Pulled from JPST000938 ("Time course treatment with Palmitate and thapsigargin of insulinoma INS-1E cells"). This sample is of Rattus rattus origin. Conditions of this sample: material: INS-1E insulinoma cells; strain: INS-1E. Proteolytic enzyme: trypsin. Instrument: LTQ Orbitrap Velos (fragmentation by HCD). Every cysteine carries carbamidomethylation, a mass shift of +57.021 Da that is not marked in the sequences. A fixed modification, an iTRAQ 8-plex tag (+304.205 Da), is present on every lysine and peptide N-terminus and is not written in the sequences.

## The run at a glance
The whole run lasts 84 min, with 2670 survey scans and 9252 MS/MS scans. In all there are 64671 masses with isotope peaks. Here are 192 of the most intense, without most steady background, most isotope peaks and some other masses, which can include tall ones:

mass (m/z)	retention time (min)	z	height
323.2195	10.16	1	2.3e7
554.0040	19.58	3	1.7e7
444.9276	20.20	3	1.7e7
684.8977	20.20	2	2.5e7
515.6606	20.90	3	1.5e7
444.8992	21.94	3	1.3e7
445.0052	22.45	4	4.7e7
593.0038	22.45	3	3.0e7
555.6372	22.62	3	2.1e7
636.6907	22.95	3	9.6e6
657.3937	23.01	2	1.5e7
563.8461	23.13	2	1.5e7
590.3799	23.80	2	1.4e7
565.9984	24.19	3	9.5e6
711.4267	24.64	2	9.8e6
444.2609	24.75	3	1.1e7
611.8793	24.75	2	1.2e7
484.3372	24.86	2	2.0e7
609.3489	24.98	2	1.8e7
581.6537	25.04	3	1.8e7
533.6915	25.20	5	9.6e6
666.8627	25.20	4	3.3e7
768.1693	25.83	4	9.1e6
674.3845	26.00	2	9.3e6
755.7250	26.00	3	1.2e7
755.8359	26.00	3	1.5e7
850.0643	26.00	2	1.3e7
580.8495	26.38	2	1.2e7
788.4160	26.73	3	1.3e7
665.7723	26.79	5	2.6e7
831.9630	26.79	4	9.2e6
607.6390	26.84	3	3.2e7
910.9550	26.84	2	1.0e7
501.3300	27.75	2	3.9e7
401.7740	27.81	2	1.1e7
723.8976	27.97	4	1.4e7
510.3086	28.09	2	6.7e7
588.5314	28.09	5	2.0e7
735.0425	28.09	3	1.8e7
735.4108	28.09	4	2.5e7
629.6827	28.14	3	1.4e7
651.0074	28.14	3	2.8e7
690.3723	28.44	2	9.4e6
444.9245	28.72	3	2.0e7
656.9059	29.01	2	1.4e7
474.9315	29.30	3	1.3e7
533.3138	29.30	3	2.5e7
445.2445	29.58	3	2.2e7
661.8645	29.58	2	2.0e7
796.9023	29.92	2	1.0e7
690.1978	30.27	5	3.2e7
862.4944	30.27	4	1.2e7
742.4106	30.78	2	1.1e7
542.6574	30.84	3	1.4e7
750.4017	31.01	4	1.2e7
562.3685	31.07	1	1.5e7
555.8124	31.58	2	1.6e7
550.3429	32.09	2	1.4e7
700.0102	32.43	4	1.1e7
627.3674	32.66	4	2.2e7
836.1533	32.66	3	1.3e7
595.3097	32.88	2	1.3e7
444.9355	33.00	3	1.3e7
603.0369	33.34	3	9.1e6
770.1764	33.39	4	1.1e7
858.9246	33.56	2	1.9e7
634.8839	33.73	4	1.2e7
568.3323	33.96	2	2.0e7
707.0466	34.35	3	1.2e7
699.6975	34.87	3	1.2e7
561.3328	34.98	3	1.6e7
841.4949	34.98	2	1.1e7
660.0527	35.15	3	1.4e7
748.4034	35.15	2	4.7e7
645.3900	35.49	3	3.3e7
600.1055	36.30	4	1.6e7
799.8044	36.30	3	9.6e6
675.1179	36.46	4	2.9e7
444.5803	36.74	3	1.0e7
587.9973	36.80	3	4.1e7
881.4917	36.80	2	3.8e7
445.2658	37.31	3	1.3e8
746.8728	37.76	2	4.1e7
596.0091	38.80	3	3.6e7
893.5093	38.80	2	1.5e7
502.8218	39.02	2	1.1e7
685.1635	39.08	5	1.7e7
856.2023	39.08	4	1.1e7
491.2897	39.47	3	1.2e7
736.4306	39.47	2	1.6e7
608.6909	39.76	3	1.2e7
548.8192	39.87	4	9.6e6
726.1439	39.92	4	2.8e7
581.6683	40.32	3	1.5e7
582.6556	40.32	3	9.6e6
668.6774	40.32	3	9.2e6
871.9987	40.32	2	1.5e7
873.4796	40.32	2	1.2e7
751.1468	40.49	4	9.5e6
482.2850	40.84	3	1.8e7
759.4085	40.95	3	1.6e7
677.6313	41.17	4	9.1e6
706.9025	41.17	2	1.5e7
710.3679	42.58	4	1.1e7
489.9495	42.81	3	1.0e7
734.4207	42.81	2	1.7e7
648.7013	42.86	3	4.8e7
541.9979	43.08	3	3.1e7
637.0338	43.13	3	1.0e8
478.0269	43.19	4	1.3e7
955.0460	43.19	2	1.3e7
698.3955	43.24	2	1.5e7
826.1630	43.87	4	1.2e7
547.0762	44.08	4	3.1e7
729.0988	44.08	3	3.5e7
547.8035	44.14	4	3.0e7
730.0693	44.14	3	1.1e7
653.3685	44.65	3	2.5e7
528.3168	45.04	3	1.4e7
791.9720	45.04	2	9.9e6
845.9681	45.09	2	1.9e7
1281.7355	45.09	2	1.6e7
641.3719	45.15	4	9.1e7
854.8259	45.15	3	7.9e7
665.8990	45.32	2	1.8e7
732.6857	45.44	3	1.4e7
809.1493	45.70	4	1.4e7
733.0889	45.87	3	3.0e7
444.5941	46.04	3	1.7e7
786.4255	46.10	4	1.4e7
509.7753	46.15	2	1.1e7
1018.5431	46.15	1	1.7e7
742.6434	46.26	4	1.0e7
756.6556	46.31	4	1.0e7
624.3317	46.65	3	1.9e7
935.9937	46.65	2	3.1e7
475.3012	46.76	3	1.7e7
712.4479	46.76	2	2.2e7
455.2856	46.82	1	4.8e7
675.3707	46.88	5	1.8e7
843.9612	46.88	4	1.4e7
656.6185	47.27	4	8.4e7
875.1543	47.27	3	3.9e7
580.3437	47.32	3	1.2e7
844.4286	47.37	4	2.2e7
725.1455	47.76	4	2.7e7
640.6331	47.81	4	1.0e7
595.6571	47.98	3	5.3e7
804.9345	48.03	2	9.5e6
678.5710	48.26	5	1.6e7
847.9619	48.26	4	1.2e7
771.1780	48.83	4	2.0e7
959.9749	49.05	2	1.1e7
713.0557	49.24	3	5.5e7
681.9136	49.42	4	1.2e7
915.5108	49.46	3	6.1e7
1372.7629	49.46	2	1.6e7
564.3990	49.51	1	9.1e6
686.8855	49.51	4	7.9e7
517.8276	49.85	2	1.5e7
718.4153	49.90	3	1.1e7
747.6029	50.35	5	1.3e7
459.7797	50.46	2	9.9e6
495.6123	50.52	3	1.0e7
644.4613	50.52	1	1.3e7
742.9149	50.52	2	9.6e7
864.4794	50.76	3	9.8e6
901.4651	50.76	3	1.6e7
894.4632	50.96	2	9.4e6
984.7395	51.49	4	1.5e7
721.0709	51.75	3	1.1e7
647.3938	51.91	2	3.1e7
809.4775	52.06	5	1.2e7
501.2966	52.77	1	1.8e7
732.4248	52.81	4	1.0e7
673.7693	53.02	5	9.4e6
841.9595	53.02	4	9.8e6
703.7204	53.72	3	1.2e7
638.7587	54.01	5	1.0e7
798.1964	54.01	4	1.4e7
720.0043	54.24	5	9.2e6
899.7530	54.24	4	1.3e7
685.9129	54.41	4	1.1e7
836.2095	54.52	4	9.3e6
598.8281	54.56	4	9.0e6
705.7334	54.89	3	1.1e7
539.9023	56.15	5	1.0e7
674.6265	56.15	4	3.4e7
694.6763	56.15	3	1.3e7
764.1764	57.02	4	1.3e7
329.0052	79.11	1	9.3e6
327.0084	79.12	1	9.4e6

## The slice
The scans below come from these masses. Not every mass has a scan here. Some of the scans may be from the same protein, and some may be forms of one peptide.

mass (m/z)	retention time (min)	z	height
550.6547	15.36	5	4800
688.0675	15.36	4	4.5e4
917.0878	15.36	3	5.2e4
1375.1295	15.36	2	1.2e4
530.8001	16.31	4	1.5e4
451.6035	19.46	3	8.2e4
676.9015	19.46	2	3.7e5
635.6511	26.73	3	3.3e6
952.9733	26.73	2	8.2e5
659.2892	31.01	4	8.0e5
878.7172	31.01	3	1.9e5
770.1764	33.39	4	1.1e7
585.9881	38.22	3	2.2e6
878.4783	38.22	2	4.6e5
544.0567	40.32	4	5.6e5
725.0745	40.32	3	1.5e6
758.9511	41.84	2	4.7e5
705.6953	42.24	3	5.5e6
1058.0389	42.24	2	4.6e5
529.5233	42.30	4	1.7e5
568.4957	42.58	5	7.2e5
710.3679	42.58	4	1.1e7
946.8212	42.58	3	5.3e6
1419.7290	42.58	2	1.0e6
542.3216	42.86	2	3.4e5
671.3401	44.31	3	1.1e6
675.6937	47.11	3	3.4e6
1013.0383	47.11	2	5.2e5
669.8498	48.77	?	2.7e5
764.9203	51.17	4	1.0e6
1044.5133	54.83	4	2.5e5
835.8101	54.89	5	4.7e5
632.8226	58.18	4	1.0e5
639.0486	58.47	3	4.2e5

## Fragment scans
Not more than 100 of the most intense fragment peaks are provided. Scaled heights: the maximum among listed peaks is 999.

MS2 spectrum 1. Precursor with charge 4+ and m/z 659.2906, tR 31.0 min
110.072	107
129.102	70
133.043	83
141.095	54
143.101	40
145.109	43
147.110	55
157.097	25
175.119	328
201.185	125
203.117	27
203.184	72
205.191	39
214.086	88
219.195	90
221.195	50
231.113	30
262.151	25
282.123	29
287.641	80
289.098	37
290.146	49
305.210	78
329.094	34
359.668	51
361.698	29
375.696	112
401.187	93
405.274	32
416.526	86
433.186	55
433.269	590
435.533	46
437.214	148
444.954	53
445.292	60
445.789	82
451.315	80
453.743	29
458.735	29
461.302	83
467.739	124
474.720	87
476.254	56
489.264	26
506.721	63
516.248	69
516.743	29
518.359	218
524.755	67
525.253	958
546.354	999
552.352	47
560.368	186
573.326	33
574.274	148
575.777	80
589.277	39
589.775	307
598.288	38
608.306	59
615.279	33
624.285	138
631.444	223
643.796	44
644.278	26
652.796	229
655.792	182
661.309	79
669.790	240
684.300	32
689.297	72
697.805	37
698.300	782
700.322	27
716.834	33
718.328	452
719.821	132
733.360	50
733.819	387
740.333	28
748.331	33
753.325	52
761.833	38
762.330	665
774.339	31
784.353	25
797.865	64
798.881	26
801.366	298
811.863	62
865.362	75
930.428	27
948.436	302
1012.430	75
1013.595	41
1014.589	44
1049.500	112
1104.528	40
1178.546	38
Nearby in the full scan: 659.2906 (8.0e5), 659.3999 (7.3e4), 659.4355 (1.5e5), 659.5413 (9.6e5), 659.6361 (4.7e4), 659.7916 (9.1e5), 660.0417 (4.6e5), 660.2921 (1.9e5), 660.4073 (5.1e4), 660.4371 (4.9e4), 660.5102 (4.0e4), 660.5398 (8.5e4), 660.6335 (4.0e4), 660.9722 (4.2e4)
Fragment assignments:
175.119: y1
290.146: y2
437.214: y3
574.274: y4
287.641: y4 2+
661.309: y5
718.328: y6
359.668: y6 2+
865.362: y7
433.186: y7 2+
1012.430: y8
506.721: y8 2+
375.696: b3 2+
467.739: b5 2+
1049.500: b6
525.253: b6 2+
1178.546: b7
589.775: b7 2+
669.790: b8 2+
698.300: b9 2+
733.819: b10 2+
762.330: b11 2+
811.863: b12 2+
644.278: y5-NH3
700.322: y6-H2O
801.366: y7-CH4SO
401.187: y7-CH4SO 2+
948.436: y8-CH4SO
474.720: y8-CH4SO 2+
1104.528: y10-CH4SO
573.326: b2-NH3
733.360: b3-NH3
458.735: b5-H2O 2+
516.248: b6-H2O 2+
516.743: b6-NH3 2+
689.297: b9-H2O 2+
753.325: b11-H2O 2+
129.102: int(GV-CO)
157.097: int(GV)
282.123: int(GSH)
289.098: int(CGA)
110.072: immonium H
133.043: immonium C(cam)
305.210: tag ion
Potential peptides:
- RECPSDECGAGVFM[Oxidation]GSHFDR, secure
Protein: Ubiquitin-ribosomal protein eS31 fusion protein (Rps27a, P62982, Rattus norvegicus)

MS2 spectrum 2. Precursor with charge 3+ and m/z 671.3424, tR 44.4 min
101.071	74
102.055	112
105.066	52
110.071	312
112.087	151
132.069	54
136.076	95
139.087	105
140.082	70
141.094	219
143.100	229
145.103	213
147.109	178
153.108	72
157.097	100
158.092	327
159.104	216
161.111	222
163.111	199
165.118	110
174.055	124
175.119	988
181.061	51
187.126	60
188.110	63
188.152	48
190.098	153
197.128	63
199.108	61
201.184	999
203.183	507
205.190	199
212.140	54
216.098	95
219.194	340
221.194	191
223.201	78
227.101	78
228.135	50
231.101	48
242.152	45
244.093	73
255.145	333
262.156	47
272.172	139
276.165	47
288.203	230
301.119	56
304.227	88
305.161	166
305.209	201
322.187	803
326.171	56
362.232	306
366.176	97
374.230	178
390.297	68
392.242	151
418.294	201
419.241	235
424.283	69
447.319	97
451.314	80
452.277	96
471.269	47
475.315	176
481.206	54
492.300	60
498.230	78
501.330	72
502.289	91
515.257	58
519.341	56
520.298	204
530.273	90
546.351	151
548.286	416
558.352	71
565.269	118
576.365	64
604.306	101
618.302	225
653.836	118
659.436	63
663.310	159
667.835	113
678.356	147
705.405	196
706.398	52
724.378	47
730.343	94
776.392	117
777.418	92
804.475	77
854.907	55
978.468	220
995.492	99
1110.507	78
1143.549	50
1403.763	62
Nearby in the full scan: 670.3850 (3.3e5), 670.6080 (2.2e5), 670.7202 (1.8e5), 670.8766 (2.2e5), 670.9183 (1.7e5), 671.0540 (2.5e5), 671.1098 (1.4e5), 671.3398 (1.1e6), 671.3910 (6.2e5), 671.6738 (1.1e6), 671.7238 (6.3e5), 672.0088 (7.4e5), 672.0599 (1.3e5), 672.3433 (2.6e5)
Fragment assignments:
175.119: y1
322.187: y2
565.269: y4
678.356: y5
777.418: y6
995.492: y7
1110.507: y8
392.242: b1
520.298: b2
618.302: b7 2+
667.835: b8 2+
724.378: b9 2+
158.092: y1-NH3
305.161: y2-NH3
978.468: y7-NH3
502.289: b2-H2O
492.300: a2
498.230: int(PERD)
101.071: immonium Q
102.055: immonium E
112.087: immonium R-NH3
305.209: tag ion
Potential peptides:
- SQPERDW[Dioxidation]VLNEFR, probable
Protein: a variant or close relative of Probable ATP-dependent RNA helicase DDX5 (Ddx5, A0A8I6G4Y3, Rattus norvegicus)

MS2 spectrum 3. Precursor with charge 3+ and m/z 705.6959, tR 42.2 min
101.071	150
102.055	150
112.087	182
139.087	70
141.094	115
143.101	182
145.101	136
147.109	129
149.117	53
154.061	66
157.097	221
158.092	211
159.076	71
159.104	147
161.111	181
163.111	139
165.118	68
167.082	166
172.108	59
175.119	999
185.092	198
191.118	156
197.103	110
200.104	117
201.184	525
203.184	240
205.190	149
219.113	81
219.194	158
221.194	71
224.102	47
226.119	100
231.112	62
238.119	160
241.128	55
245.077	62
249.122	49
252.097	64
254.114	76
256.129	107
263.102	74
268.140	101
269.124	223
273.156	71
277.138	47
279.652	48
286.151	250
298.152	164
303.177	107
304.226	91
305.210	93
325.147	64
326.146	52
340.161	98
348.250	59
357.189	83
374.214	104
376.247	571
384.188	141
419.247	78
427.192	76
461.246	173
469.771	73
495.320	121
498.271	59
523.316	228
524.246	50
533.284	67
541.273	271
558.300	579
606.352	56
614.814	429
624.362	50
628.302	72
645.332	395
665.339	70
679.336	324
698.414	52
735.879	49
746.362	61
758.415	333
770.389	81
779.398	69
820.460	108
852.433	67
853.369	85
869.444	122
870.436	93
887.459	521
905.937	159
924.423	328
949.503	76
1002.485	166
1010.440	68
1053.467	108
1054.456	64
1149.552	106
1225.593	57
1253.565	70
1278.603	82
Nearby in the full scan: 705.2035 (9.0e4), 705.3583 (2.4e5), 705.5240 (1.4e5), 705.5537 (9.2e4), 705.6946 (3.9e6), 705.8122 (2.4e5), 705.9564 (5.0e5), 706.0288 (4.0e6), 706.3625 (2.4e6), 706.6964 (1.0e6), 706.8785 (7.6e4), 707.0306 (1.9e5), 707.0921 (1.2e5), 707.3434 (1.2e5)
Fragment assignments:
175.119: y1
303.177: y2
374.214: y3
461.246: y4
558.300: y5
279.652: y5 2+
645.332: y6
758.415: y7
887.459: y8
1002.485: y9
1149.552: y10
1278.603: y11
746.362: y13 2+
376.247: b1
523.316: b2
624.362: b3
419.247: b5 2+
614.814: b8 2+
679.336: b9 2+
735.879: b10 2+
779.398: b11 2+
158.092: y1-NH3
286.151: y2-NH3
357.189: y3-NH3
541.273: y5-NH3
628.302: y6-NH3
869.444: y8-H2O
606.352: b3-H2O
820.460: b5-NH3
949.503: b6-NH3
770.389: b11-H2O 2+
348.250: a1
495.320: a2
157.097: int(SP-CO)
159.076: int(TG)
167.082: int(SP-H2O)
172.108: int(AQ-CO)
185.092: int(SP)
200.104: int(AQ)
231.112: int(FT-H2O)
238.119: int(PSA-H2O)
245.077: int(DE)
249.122: int(FT)
256.129: int(PSA)
263.102: int(FD)
384.188: int(PSAQ)
101.071: immonium Q
102.055: immonium E
112.087: immonium R-NH3
305.210: tag ion
870.436: y8-H2O isotope
Potential peptides:
- AFTGREFDELSPSAQR, secure
Protein: Sarcoplasmic/endoplasmic reticulum calcium ATPase 2 (Atp2a2, P11507, Rattus norvegicus)

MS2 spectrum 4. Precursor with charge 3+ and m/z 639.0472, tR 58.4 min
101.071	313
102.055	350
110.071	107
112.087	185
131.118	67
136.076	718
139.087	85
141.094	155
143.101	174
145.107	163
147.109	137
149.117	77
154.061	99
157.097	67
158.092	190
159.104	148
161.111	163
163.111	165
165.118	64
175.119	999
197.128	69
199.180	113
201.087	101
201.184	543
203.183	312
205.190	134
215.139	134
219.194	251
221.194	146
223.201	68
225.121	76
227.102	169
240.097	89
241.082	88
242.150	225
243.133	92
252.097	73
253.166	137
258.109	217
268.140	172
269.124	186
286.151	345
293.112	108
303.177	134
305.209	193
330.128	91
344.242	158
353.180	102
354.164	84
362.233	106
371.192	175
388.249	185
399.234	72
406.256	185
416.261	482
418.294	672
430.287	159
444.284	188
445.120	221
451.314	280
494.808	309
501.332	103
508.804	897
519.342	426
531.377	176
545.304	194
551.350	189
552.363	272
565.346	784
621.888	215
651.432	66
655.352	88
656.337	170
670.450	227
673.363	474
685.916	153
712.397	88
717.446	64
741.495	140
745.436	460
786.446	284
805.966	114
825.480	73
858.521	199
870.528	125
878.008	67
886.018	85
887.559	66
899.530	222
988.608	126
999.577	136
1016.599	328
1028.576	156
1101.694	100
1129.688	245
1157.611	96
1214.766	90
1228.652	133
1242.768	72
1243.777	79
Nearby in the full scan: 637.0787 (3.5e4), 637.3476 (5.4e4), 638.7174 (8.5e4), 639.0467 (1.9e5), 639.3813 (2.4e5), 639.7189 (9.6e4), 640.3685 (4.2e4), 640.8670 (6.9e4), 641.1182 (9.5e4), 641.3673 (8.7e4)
Fragment assignments:
175.119: y1
303.177: y2
416.261: y3
545.304: y4
673.363: y5
786.446: y6
899.530: y7
1028.576: y8
1157.611: y9
1228.652: y10
418.294: b1
531.377: b2
344.242: b3 2+
887.559: b5
444.284: b5 2+
1016.599: b6
508.804: b6 2+
1129.688: b7
565.346: b7 2+
1242.768: b8
621.888: b8 2+
685.916: b9 2+
158.092: y1-NH3
286.151: y2-NH3
399.234: y3-NH3
655.352: y5-H2O
656.337: y5-NH3
670.450: b3-NH3
741.495: b4-NH3
870.528: b5-NH3
999.577: b6-NH3
988.608: a6
1101.694: a7
1214.766: a8
201.087: int(AE)
215.139: int(EL-CO)
225.121: int(EL-H2O)
240.097: int(QE-H2O)
242.150: int(IQ)
243.133: int(EL)
258.109: int(QE)
330.128: int(AEE)
353.180: int(IQE-H2O)
371.192: int(IQE)
101.071: immonium Q
102.055: immonium E
112.087: immonium R-NH3
305.209: tag ion
1243.777: b8 isotope
Potential peptides:
- LLRAEELIQEIQR, secure
Protein: Rab GTPase-binding effector protein 2 (Rabep2, Q62835, Rattus norvegicus)

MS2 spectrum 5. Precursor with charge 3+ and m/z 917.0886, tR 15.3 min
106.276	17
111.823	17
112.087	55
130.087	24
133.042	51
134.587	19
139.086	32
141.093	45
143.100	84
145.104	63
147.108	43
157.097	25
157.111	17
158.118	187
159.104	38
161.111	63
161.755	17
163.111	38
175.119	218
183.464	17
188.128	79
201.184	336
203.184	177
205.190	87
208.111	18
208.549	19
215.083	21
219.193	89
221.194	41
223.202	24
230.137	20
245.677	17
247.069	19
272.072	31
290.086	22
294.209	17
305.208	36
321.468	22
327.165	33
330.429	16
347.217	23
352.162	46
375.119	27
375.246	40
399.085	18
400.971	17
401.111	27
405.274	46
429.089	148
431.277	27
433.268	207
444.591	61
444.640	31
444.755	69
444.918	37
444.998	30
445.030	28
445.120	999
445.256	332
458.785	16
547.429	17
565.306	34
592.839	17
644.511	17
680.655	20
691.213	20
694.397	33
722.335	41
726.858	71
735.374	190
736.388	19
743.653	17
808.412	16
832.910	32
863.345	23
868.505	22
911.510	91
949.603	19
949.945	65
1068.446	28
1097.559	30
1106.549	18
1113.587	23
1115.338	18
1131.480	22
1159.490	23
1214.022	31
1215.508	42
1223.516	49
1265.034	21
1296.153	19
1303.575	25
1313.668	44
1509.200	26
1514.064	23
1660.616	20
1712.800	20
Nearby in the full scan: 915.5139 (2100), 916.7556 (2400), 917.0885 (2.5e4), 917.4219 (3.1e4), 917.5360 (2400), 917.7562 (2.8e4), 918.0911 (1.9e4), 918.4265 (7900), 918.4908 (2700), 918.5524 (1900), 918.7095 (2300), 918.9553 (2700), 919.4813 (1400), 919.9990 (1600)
Fragment assignments:
175.119: y1
911.510: y5
1097.559: y7
1313.668: y9
735.374: y10 2+
949.945: y14 2+
433.268: b1
722.335: b3
1068.446: b6
157.111: y1-H2O
726.858: y10-NH3 2+
832.910: y12-NH3 2+
405.274: a1
565.306: a2
112.087: immonium R-NH3
133.042: immonium C(cam)
305.208: tag ion
Potential peptides:
- QCEEGCPDRESGEGCSKR, secure
Protein: 17S U2 SnRNP complex component HTATSF1 (Htatsf1, A6KSQ2, Rattus norvegicus)

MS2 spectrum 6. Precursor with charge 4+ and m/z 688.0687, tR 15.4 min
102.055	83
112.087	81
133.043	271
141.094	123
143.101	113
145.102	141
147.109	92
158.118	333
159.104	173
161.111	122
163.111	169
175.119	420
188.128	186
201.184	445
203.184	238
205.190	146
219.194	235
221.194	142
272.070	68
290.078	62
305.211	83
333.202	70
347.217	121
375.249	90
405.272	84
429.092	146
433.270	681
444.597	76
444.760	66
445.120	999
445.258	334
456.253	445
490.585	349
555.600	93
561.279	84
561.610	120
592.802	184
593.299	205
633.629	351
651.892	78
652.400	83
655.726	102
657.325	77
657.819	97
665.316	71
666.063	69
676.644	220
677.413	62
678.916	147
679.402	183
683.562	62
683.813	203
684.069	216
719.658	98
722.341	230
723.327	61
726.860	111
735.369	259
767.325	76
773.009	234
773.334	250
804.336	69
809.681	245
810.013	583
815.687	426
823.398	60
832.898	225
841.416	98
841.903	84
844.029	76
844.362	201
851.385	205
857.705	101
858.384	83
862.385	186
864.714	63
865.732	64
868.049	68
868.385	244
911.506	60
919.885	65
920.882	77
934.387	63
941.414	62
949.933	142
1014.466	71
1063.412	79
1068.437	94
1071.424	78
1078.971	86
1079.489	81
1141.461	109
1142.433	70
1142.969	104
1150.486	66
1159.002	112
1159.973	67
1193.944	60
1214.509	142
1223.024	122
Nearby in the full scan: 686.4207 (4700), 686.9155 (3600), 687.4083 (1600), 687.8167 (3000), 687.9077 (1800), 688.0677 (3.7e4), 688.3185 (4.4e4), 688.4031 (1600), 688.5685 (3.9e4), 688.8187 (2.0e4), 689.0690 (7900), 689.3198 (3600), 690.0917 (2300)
The same neutral mass as scan 5, in a different charge state and at about the same time. The peaks in common include that scan's b1, b3, b6, y1, y5, y10 2+ and y14 2+.
Fragment assignments:
175.119: y1
911.506: y5
456.253: y5 2+
592.802: y8 2+
657.325: y9 2+
735.369: y10 2+
490.585: y10 3+
841.416: y12 2+
561.279: y12 3+
949.933: y14 2+
633.629: y14 3+
1014.466: y15 2+
676.644: y15 3+
1078.971: y16 2+
719.658: y16 3+
1159.002: y17 2+
773.009: y17 3+
433.270: b1
593.299: b2
722.341: b3
851.385: b4
1068.437: b6
919.885: b13 2+
677.413: y3-NH3
726.860: y10-NH3 2+
832.898: y12-NH3 2+
941.414: y14-NH3 2+
1150.486: y17-NH3 2+
1063.412: b16-NH3 2+
405.272: a1
823.398: a4
683.562: prec-H2O 4+
683.813: prec-NH3 4+
102.055: immonium E
112.087: immonium R-NH3
133.043: immonium C(cam)
305.211: tag ion
561.610: y12 3+ isotope
657.819: y9 2+ isotope
684.069: prec-NH3 4+ isotope
773.334: y17 3+ isotope
1079.489: y16 2+ isotope
Potential peptides:
- QCEEGCPDRESGEGCSKR, secure
Protein: 17S U2 SnRNP complex component HTATSF1 (Htatsf1, A6KSQ2, Rattus norvegicus)

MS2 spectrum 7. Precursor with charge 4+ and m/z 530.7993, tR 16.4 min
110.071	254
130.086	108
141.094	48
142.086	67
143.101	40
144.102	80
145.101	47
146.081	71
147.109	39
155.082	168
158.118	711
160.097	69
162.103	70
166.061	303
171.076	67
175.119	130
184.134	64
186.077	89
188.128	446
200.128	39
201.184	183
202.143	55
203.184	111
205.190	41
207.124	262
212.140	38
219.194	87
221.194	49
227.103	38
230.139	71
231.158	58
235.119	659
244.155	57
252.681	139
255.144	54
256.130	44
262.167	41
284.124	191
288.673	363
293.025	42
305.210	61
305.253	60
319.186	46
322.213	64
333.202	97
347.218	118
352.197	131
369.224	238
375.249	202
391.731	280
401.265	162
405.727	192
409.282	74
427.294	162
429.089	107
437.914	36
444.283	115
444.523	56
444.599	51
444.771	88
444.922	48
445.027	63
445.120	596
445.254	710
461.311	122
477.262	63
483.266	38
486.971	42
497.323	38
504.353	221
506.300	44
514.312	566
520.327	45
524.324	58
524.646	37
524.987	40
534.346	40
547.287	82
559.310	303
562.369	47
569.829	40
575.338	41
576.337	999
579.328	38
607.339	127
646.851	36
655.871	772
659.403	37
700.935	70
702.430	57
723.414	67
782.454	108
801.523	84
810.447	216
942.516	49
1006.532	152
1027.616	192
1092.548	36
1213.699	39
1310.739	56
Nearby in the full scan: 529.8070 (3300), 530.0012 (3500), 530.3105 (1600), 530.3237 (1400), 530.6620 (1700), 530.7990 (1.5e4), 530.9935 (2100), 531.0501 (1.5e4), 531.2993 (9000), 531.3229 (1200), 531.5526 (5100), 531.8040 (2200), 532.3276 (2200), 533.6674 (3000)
Fragment assignments:
175.119: y1
369.224: y3
801.523: y4
401.265: y4 2+
1027.616: y6
514.312: y6 2+
1213.699: y8
607.339: y8 2+
1310.739: y9
655.871: y9 2+
483.266: y10 3+
461.311: b1
231.158: b1 2+
576.337: b2
288.673: b2 2+
810.447: b4
405.727: b4 2+
547.287: b7 2+
255.144: y2-NH3
352.197: y3-NH3
569.829: y7-H2O 2+
646.851: y9-H2O 2+
559.310: b2-NH3
445.254: b5-H2O 2+
782.454: a4
155.082: int(PG)
207.124: int(PH-CO)
227.103: int(EP)
235.119: int(PH)
284.124: int(PGE)
659.403: int(PEK)
942.516: int(PGEPEK)
110.071: immonium H
305.210: tag ion
Potential peptides:
- RDPHPGEPEKPPR, secure
Protein: Myelin expression factor 2 (Myef2, A0A0G2K402, Rattus norvegicus)

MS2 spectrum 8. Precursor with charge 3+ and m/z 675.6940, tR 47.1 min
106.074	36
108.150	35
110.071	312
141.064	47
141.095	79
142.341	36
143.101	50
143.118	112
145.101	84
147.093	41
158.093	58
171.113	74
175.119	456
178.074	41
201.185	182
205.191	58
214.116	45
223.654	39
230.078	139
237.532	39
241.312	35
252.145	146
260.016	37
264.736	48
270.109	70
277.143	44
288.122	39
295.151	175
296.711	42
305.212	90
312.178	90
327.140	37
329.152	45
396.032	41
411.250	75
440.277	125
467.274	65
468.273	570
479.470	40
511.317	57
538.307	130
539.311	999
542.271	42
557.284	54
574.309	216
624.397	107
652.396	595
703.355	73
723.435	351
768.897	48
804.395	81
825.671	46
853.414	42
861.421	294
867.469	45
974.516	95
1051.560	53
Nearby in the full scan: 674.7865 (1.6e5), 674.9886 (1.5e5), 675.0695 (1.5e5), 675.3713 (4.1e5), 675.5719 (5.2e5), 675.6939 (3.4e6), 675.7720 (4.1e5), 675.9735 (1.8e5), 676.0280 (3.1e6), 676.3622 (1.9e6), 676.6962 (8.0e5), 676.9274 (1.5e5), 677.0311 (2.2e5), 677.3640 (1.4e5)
Fragment assignments:
175.119: y1
312.178: y2
411.250: y3
574.309: y4
703.355: y5
804.395: y6
861.421: y7
974.516: y8
468.273: b1
539.311: b2
652.396: b3
723.435: b4
1051.560: b7
158.093: y1-NH3
295.151: y2-NH3
557.284: y4-NH3
440.277: a1
511.317: a2
624.397: a3
143.118: int(AV-CO)
171.113: int(AV)
214.116: int(VN)
230.078: int(ND)
270.109: int(GTE-H2O)
288.122: int(GTE)
110.071: immonium H
305.212: tag ion
Potential peptides:
- YAIAVNDLGTEYVHR, secure
Protein: Glutaminase kidney isoform, mitochondrial (Gls, P13264, Rattus norvegicus)

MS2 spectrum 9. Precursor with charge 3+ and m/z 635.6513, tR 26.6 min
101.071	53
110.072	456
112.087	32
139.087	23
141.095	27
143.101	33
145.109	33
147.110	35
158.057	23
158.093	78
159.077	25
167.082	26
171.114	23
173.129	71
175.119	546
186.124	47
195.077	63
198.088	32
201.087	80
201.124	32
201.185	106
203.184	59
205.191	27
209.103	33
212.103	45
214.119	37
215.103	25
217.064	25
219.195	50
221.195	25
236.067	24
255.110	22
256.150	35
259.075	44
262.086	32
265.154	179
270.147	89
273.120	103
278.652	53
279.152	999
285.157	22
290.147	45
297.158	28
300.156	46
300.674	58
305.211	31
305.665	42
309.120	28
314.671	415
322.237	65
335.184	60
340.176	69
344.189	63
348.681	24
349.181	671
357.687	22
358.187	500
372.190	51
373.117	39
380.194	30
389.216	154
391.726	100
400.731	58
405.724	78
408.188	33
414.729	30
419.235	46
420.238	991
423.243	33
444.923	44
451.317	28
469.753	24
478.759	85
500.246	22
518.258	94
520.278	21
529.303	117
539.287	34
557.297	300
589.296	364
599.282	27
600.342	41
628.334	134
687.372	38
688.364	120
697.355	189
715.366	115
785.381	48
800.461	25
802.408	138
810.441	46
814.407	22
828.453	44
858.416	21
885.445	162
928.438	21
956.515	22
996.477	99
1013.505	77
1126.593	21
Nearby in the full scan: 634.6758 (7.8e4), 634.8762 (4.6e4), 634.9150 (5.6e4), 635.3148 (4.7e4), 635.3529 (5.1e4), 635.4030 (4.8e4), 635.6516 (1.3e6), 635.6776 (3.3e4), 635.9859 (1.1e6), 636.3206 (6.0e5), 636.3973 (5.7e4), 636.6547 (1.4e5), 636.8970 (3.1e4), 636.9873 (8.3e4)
Fragment assignments:
175.119: y1
290.147: y2
389.216: y3
518.258: y4
589.296: y5
688.364: y6
802.408: y7
420.238: b1
557.297: b2
279.152: b2 2+
628.334: b3
314.671: b3 2+
715.366: b4
358.187: b4 2+
828.453: b5
414.729: b5 2+
956.515: b6
478.759: b6 2+
158.093: y1-NH3
273.120: y2-NH3
372.190: y3-NH3
500.246: y4-H2O
785.381: y7-NH3
885.445: y8-CH4SO
1013.505: y9-CH4SO
1126.593: y10-CH4SO
539.287: b2-H2O
270.147: b2-H2O 2+
305.665: b3-H2O 2+
697.355: b4-H2O
349.181: b4-H2O 2+
810.441: b5-H2O
405.724: b5-H2O 2+
469.753: b6-H2O 2+
529.303: a2
600.342: a3
687.372: a4
800.461: a5
159.077: int(AS)
171.114: int(VA)
173.129: int(SI-CO)
186.124: int(NV-CO)
201.087: int(AE)
201.124: int(SI)
209.103: int(HA)
214.119: int(NV)
215.103: int(VD)
262.086: int(M[Oxidation]N)
285.157: int(NVA)
300.156: int(VAE)
101.071: immonium Q
110.072: immonium H
112.087: immonium R-NH3
305.211: tag ion
Potential peptides:
- DHASIQM[Oxidation]NVAEVDR, secure
Protein: Small ribosomal subunit protein eS21 (Rps21, P05765, Rattus norvegicus)

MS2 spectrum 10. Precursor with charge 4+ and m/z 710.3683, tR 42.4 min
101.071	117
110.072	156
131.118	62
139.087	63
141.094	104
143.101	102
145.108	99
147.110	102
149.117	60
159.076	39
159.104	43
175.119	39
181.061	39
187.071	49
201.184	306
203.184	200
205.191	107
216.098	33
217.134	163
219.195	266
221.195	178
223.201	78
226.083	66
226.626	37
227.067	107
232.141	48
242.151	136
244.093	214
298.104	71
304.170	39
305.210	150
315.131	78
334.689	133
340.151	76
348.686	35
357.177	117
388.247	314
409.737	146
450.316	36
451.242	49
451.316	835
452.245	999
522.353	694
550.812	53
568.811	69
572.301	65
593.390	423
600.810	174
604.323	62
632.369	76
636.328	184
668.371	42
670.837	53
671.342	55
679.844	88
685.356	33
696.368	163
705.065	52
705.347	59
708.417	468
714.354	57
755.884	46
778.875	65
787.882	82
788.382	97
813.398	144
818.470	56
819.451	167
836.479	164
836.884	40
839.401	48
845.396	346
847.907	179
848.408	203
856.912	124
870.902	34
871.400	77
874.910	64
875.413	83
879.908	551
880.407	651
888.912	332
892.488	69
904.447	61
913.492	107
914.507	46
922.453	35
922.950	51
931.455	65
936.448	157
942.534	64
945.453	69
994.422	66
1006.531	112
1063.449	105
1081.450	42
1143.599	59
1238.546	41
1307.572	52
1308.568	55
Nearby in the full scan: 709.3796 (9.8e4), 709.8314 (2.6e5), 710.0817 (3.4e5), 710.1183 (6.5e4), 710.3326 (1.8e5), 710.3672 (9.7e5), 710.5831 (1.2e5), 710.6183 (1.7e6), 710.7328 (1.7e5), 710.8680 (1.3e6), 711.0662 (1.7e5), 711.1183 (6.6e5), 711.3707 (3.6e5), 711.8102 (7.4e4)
Fragment assignments:
451.316: y1
522.353: y2
593.390: y3
708.417: y4
836.479: y5
452.245: b1
696.368: b3
892.488: b5
1006.531: b6
1143.599: b7
572.301: b7 2+
600.810: b8 2+
636.328: b9 2+
679.844: b10 2+
787.882: b12 2+
845.396: b13 2+
888.912: b14 2+
945.453: b15 2+
818.470: y5-H2O
819.451: y5-NH3
409.737: y5-H2O 2+
632.369: b3-CH4SO
942.534: b6-CH4SO
670.837: b10-H2O 2+
714.354: b11-H2O 2+
778.875: b12-H2O 2+
836.884: b13-NH3 2+
879.908: b14-H2O 2+
880.407: b14-NH3 2+
936.448: b15-H2O 2+
668.371: a3
159.076: int(AS)
187.071: int(DA)
216.098: int(GAS)
242.151: int(LQ)
244.093: int(QD)
315.131: int(QDA)
357.177: int(LQD)
101.071: immonium Q
110.072: immonium H
305.210: tag ion
671.342: b10-H2O 2+ isotope
788.382: b12 2+ isotope
Potential peptides:
- M[Oxidation]PFPVNHGASSEDSLLQDAAK, secure
Protein: Ubiquitin carboxyl-terminal hydrolase isozyme L1 (Uchl1, Q00981, Rattus norvegicus)

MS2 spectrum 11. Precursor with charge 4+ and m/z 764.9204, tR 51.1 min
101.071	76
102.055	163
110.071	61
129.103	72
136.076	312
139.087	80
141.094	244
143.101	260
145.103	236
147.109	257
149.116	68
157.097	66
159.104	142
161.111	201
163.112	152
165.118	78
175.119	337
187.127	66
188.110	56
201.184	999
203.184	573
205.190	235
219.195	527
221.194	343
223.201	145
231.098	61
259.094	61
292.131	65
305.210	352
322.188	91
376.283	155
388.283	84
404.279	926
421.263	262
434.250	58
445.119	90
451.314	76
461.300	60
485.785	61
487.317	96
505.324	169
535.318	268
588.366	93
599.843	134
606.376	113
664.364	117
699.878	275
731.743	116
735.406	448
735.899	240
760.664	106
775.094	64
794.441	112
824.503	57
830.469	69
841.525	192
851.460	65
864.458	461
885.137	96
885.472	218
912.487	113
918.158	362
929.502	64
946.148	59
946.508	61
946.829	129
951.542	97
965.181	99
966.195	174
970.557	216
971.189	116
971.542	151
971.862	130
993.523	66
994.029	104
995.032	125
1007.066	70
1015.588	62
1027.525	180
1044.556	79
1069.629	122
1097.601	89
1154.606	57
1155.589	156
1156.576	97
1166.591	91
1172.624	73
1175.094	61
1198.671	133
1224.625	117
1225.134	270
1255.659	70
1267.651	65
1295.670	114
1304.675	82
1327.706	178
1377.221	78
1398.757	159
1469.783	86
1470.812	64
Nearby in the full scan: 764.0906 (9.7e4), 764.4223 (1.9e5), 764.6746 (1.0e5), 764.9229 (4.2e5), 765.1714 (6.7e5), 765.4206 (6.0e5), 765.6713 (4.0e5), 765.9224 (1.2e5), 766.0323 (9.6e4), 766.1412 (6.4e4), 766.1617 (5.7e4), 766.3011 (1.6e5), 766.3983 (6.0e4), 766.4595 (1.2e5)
Fragment assignments:
175.119: y1
322.188: y2
841.525: y4
421.263: y4 2+
970.557: y5
485.785: y5 2+
1069.629: y6
535.318: y6 2+
1198.671: y7
599.843: y7 2+
1327.706: y8
664.364: y8 2+
1398.757: y9
699.878: y9 2+
1469.783: y10
951.542: y11 2+
1015.588: y12 2+
731.743: y13 3+
851.460: y16 3+
885.137: y17 3+
404.279: b1
505.324: b2
606.376: b3
735.406: b4
864.458: b5
1027.525: b6
1155.589: b7
794.441: b8 2+
912.487: b16 3+
824.503: y4-NH3
1007.066: y12-NH3 2+
1267.651: y16-H2O 2+
487.317: b2-H2O
588.366: b3-H2O
376.283: a1
760.664: prec-NH3 4+
231.098: int(TE)
259.094: int(EE)
292.131: int(YQ)
101.071: immonium Q
102.055: immonium E
136.076: immonium Y
305.210: tag ion
885.472: y17 3+ isotope
1156.576: b7 isotope
Potential peptides:
- VTTEEYQKAAEEVESKFR, secure
Protein: Coiled-coil-helix-coiled-coil-helix domain containing 3 (Chchd3, A0A8I6AD55, Rattus norvegicus)

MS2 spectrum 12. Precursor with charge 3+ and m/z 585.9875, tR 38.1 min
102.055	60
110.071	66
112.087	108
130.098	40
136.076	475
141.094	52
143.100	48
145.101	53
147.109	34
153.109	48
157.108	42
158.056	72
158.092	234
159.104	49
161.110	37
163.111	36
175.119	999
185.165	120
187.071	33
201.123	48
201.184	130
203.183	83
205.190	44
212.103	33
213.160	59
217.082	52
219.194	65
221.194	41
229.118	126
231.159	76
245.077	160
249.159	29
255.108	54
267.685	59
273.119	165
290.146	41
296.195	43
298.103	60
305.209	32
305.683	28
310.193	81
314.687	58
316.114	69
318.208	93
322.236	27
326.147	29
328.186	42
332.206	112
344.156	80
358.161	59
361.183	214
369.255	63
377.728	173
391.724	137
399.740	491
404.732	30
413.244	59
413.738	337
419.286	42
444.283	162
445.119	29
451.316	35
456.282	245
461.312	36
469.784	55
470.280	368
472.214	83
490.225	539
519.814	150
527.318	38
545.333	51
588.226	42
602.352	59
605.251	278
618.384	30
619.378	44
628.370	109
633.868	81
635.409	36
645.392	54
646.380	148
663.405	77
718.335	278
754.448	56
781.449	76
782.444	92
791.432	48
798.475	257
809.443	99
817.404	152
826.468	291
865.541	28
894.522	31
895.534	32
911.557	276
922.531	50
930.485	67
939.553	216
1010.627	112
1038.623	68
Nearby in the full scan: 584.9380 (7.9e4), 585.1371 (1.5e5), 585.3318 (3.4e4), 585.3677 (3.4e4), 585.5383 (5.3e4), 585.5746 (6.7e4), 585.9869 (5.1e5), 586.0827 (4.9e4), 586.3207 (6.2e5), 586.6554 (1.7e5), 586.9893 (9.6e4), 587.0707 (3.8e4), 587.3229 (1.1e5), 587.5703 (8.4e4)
Fragment assignments:
175.119: y1
290.146: y2
361.183: y3
490.225: y4
605.251: y5
718.335: y6
817.404: y7
930.485: y8
461.312: b1
231.159: b1 2+
663.405: b3
332.206: b3 2+
826.468: b4
413.738: b4 2+
939.553: b5
470.280: b5 2+
1038.623: b6
519.814: b6 2+
633.868: b8 2+
791.432: b11 2+
157.108: y1-H2O
158.092: y1-NH3
273.119: y2-NH3
344.156: y3-NH3
472.214: y4-H2O
588.226: y5-NH3
545.333: b2-NH3
645.392: b3-H2O
646.380: b3-NH3
809.443: b4-NH3
404.732: b4-H2O 2+
922.531: b5-NH3
635.409: a3
798.475: a4
911.557: a5
1010.627: a6
185.165: int(LV-CO)
187.071: int(AD)
201.123: int(LD-CO)
213.160: int(LV)
217.082: int(DE-CO)
229.118: int(LD)
245.077: int(DE)
298.103: int(DEA-H2O)
316.114: int(DEA)
328.186: int(VLD)
358.161: int(LDE)
102.055: immonium E
112.087: immonium R-NH3
136.076: immonium Y
305.209: tag ion
Potential peptides:
- RTTYLVLDEADR, secure
Protein: Probable ATP-dependent RNA helicase DDX5 (Ddx5, A0A8I6G4Y3, Rattus norvegicus)

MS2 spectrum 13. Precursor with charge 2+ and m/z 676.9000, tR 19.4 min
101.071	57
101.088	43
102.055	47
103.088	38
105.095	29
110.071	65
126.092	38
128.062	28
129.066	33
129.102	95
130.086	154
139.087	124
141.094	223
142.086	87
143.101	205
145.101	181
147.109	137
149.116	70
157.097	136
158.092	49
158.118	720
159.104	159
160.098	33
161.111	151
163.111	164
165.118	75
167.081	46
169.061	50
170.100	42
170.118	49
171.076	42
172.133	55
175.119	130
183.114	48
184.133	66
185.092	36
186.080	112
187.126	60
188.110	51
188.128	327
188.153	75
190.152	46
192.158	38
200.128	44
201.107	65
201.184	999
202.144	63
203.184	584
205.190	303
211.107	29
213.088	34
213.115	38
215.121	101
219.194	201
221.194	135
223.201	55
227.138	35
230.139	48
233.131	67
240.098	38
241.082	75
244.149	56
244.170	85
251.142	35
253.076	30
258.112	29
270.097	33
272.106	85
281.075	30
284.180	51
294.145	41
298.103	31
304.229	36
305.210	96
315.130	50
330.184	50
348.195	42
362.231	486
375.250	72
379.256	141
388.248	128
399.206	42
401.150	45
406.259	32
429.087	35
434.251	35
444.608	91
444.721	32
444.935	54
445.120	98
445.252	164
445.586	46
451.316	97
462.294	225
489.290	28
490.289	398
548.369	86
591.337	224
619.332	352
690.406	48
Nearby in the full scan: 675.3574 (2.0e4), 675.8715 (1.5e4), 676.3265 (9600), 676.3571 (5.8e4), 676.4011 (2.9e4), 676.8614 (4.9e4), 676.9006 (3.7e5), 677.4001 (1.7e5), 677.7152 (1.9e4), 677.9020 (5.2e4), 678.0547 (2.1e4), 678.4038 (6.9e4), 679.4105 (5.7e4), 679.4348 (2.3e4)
Fragment assignments:
451.316: y1
548.369: y2
362.231: b1
490.289: b2
619.332: b3
462.294: a2
591.337: a3
101.071: immonium Q
102.055: immonium E
305.210: tag ion
Potential peptides:
- GQEVSPK, secure
Protein: Ubiquitin carboxyl-terminal hydrolase isozyme L1 (Uchl1, Q00981, Rattus norvegicus)

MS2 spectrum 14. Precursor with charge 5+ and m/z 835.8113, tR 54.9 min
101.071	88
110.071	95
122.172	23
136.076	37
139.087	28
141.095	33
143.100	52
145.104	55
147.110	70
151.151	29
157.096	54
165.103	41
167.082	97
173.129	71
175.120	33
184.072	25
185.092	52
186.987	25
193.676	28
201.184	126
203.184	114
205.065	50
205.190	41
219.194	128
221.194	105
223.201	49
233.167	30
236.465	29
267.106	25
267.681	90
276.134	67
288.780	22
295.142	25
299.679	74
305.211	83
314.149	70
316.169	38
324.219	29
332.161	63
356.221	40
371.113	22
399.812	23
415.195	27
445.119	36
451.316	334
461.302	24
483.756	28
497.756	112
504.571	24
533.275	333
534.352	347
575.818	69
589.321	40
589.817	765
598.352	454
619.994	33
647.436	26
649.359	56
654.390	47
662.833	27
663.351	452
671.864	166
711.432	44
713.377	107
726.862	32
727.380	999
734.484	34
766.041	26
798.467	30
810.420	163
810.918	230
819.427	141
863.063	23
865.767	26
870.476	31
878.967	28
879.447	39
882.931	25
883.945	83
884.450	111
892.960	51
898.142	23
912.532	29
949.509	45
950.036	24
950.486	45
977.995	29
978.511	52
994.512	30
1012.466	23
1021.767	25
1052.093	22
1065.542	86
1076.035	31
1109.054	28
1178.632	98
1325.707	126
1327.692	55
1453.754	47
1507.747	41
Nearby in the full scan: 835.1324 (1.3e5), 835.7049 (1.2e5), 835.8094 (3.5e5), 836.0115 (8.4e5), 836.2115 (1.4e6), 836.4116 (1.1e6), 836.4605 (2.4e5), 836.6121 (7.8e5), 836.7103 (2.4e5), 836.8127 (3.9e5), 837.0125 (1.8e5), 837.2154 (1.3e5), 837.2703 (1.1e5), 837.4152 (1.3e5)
Fragment assignments:
451.316: y1
598.352: y2
299.679: y2 2+
711.432: y3
356.221: y3 2+
798.467: y4
994.512: b5
497.756: b5 2+
1065.542: b6
533.275: b6 2+
1178.632: b7
589.817: b7 2+
1325.707: b8
663.351: b8 2+
1453.754: b9
727.380: b9 2+
819.427: b11 2+
892.960: b12 2+
949.509: b13 2+
977.995: b14 2+
534.352: y2-CH4SO
267.681: y2-CH4SO 2+
647.436: y3-CH4SO
324.219: y3-CH4SO 2+
810.420: b11-H2O 2+
810.918: b11-NH3 2+
883.945: b12-H2O 2+
884.450: b12-NH3 2+
157.096: int(PS-CO)
167.082: int(PS-H2O)
185.092: int(PS)
205.065: int(GM[Oxidation])
267.106: int(HE)
276.134: int(FQ)
314.149: int(PSF-H2O)
332.161: int(PSF)
101.071: immonium Q
110.071: immonium H
305.211: tag ion
978.511: b14 2+ isotope
Potential peptides:
- FRCPEALFQPSFLGM[Oxidation]ESCGIHETTFNSIM[Oxidation]K, secure
Protein: Actin, cytoplasmic 2 (Actg1, P63259, Rattus norvegicus) (or a close relative)

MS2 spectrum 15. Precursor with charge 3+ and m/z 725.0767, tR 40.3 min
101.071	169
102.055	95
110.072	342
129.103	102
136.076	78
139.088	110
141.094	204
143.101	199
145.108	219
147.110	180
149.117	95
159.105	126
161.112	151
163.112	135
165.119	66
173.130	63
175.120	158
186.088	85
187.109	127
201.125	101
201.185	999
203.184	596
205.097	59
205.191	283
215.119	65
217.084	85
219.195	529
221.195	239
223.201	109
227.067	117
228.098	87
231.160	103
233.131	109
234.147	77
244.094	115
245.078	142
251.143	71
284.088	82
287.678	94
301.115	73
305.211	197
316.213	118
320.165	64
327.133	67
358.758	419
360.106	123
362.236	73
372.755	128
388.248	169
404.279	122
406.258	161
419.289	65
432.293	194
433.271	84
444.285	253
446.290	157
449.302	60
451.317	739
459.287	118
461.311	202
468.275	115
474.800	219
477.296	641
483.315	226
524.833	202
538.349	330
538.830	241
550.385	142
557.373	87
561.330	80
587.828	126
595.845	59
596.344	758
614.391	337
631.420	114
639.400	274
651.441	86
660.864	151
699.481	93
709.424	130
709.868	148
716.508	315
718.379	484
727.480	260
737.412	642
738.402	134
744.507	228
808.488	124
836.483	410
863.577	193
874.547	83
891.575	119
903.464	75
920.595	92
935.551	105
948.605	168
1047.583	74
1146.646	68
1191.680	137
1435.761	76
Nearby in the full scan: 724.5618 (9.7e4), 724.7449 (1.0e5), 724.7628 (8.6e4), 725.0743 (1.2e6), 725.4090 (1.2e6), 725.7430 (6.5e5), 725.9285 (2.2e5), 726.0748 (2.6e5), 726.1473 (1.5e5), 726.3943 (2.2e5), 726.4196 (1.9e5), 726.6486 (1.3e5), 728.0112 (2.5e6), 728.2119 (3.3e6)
Fragment assignments:
451.317: y1
538.349: y2
639.400: y3
461.311: b1
231.160: b1 2+
631.420: b3
316.213: b3 2+
744.507: b4
372.755: b4 2+
891.575: b5
446.290: b5 2+
474.800: b6 2+
538.830: b7 2+
1191.680: b8
596.344: b8 2+
660.864: b9 2+
1435.761: b10
718.379: b10 2+
557.373: b2-NH3
614.391: b3-NH3
727.480: b4-NH3
874.547: b5-NH3
587.828: b8-NH3 2+
709.868: b10-NH3 2+
716.508: a4
863.577: a5
301.115: int(GQD)
360.106: int(DED)
101.071: immonium Q
102.055: immonium E
305.211: tag ion
Potential peptides:
- RIGIFGQDEDVTSK, secure
Protein: Sarcoplasmic/endoplasmic reticulum calcium ATPase 2 (Atp2a2, P11507, Rattus norvegicus)

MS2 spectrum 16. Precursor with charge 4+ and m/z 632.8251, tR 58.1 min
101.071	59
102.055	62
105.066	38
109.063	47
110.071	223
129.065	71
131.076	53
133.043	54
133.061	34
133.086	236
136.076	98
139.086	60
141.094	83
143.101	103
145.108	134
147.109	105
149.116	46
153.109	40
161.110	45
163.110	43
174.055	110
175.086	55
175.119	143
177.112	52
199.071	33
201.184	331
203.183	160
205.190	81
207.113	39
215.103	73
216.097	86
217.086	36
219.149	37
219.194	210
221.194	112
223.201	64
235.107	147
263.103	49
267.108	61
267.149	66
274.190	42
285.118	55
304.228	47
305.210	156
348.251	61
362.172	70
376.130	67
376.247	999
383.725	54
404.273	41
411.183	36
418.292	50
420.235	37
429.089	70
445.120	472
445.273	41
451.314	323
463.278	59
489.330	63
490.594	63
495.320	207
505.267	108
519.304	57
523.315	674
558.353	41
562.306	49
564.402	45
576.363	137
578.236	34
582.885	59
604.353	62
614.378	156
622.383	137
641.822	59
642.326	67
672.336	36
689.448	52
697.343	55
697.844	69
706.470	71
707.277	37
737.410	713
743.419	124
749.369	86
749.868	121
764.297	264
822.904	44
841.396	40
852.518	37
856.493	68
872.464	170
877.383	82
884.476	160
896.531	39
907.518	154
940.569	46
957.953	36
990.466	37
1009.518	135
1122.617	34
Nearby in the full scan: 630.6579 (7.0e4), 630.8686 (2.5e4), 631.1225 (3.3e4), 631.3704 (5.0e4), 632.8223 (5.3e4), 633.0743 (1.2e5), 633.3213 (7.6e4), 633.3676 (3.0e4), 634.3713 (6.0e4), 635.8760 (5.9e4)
Fragment assignments:
451.314: y1
614.378: y2
743.419: y3
872.464: y4
1009.518: y5
505.267: y5 2+
1122.617: y6
641.822: y7 2+
749.369: y9 2+
822.904: y10 2+
376.247: b1
523.315: b2
622.383: b3
737.410: b4
884.476: b5
957.953: b13 2+
697.343: y8-NH3 2+
348.251: a1
495.320: a2
856.493: a5
207.113: int(FS-CO)
215.103: int(VD)
216.097: int(SQ)
235.107: int(FS)
263.103: int(DF)
267.108: int(HE)
362.172: int(FVD)
376.130: int(SQC)
411.183: int(CLH)
101.071: immonium Q
102.055: immonium E
110.071: immonium H
133.043: immonium C(cam)
136.076: immonium Y
305.210: tag ion
642.326: y7 2+ isotope
697.844: y8-NH3 2+ isotope
749.868: y9 2+ isotope
Potential peptides:
- AFVDFFSQCLHEEYK, secure
Protein: Very-long-chain 3-oxoacyl-CoA reductase (Hsd17b12, Q6P7R8, Rattus norvegicus)

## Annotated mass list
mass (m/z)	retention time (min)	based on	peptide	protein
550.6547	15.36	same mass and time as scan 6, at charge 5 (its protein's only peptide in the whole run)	QCEEGCPDRESGEGCSKR	Htatsf1 (rests on one peptide)
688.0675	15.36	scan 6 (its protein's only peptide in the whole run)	QCEEGCPDRESGEGCSKR	Htatsf1 (rests on one peptide)
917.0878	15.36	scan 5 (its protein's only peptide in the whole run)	QCEEGCPDRESGEGCSKR	Htatsf1 (rests on one peptide)
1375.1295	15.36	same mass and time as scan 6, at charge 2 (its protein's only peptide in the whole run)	QCEEGCPDRESGEGCSKR	Htatsf1 (rests on one peptide)
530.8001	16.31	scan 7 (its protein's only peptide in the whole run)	RDPHPGEPEKPPR	Myef2 (rests on one peptide)
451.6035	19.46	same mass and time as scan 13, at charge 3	GQEVSPK	Uchl1
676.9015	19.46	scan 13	GQEVSPK	Uchl1
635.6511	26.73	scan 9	DHASIQM[Oxidation]NVAEVDR	Rps21
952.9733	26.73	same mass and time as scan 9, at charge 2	DHASIQM[Oxidation]NVAEVDR	Rps21
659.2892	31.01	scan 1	RECPSDECGAGVFM[Oxidation]GSHFDR	Rps27a
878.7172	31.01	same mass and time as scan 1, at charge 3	RECPSDECGAGVFM[Oxidation]GSHFDR	Rps27a
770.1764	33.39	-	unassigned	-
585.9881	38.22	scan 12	RTTYLVLDEADR	Ddx5
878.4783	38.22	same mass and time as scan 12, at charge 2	RTTYLVLDEADR	Ddx5
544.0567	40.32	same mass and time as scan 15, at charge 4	RIGIFGQDEDVTSK	Atp2a2
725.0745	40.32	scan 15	RIGIFGQDEDVTSK	Atp2a2
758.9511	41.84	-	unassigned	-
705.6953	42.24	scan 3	AFTGREFDELSPSAQR	Atp2a2
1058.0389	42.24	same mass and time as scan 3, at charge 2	AFTGREFDELSPSAQR	Atp2a2
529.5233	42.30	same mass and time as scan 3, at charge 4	AFTGREFDELSPSAQR	Atp2a2
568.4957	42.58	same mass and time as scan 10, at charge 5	M[Oxidation]PFPVNHGASSEDSLLQDAAK	Uchl1
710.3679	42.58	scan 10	M[Oxidation]PFPVNHGASSEDSLLQDAAK	Uchl1
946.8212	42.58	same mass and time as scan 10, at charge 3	M[Oxidation]PFPVNHGASSEDSLLQDAAK	Uchl1
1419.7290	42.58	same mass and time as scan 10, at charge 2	M[Oxidation]PFPVNHGASSEDSLLQDAAK	Uchl1
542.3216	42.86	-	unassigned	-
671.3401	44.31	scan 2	SQPERDW[Dioxidation]VLNEFR	a variant or close relative of Ddx5
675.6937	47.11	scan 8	YAIAVNDLGTEYVHR	Gls
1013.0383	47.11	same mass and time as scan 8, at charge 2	YAIAVNDLGTEYVHR	Gls
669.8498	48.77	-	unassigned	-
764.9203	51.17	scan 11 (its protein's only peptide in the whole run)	VTTEEYQKAAEEVESKFR	Chchd3 (rests on one peptide)
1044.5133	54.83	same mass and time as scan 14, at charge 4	FRCPEALFQPSFLGM[Oxidation]ESCGIHETTFNSIM[Oxidation]K	Actg1 (or a close relative)
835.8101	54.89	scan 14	FRCPEALFQPSFLGM[Oxidation]ESCGIHETTFNSIM[Oxidation]K	Actg1 (or a close relative)
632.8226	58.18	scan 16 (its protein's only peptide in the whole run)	AFVDFFSQCLHEEYK	Hsd17b12 (rests on one peptide)
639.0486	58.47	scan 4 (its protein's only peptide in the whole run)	LLRAEELIQEIQR	Rabep2 (rests on one peptide)

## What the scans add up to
- Scans 2 and 12: 2 peptides of Probable ATP-dependent RNA helicase DDX5 (Ddx5, A0A8I6G4Y3, Rattus norvegicus) or of its close relatives.
- Scans 3 and 15: 2 peptides of Sarcoplasmic/endoplasmic reticulum calcium ATPase 2 (Atp2a2, P11507, Rattus norvegicus). These scans cover residues 637-666 of its 1043 residues.
- Scans 10 and 13: 2 peptides of Ubiquitin carboxyl-terminal hydrolase isozyme L1 (Uchl1, Q00981, Rattus norvegicus). These scans cover residues 72-78 and 179-199 of its 223 residues.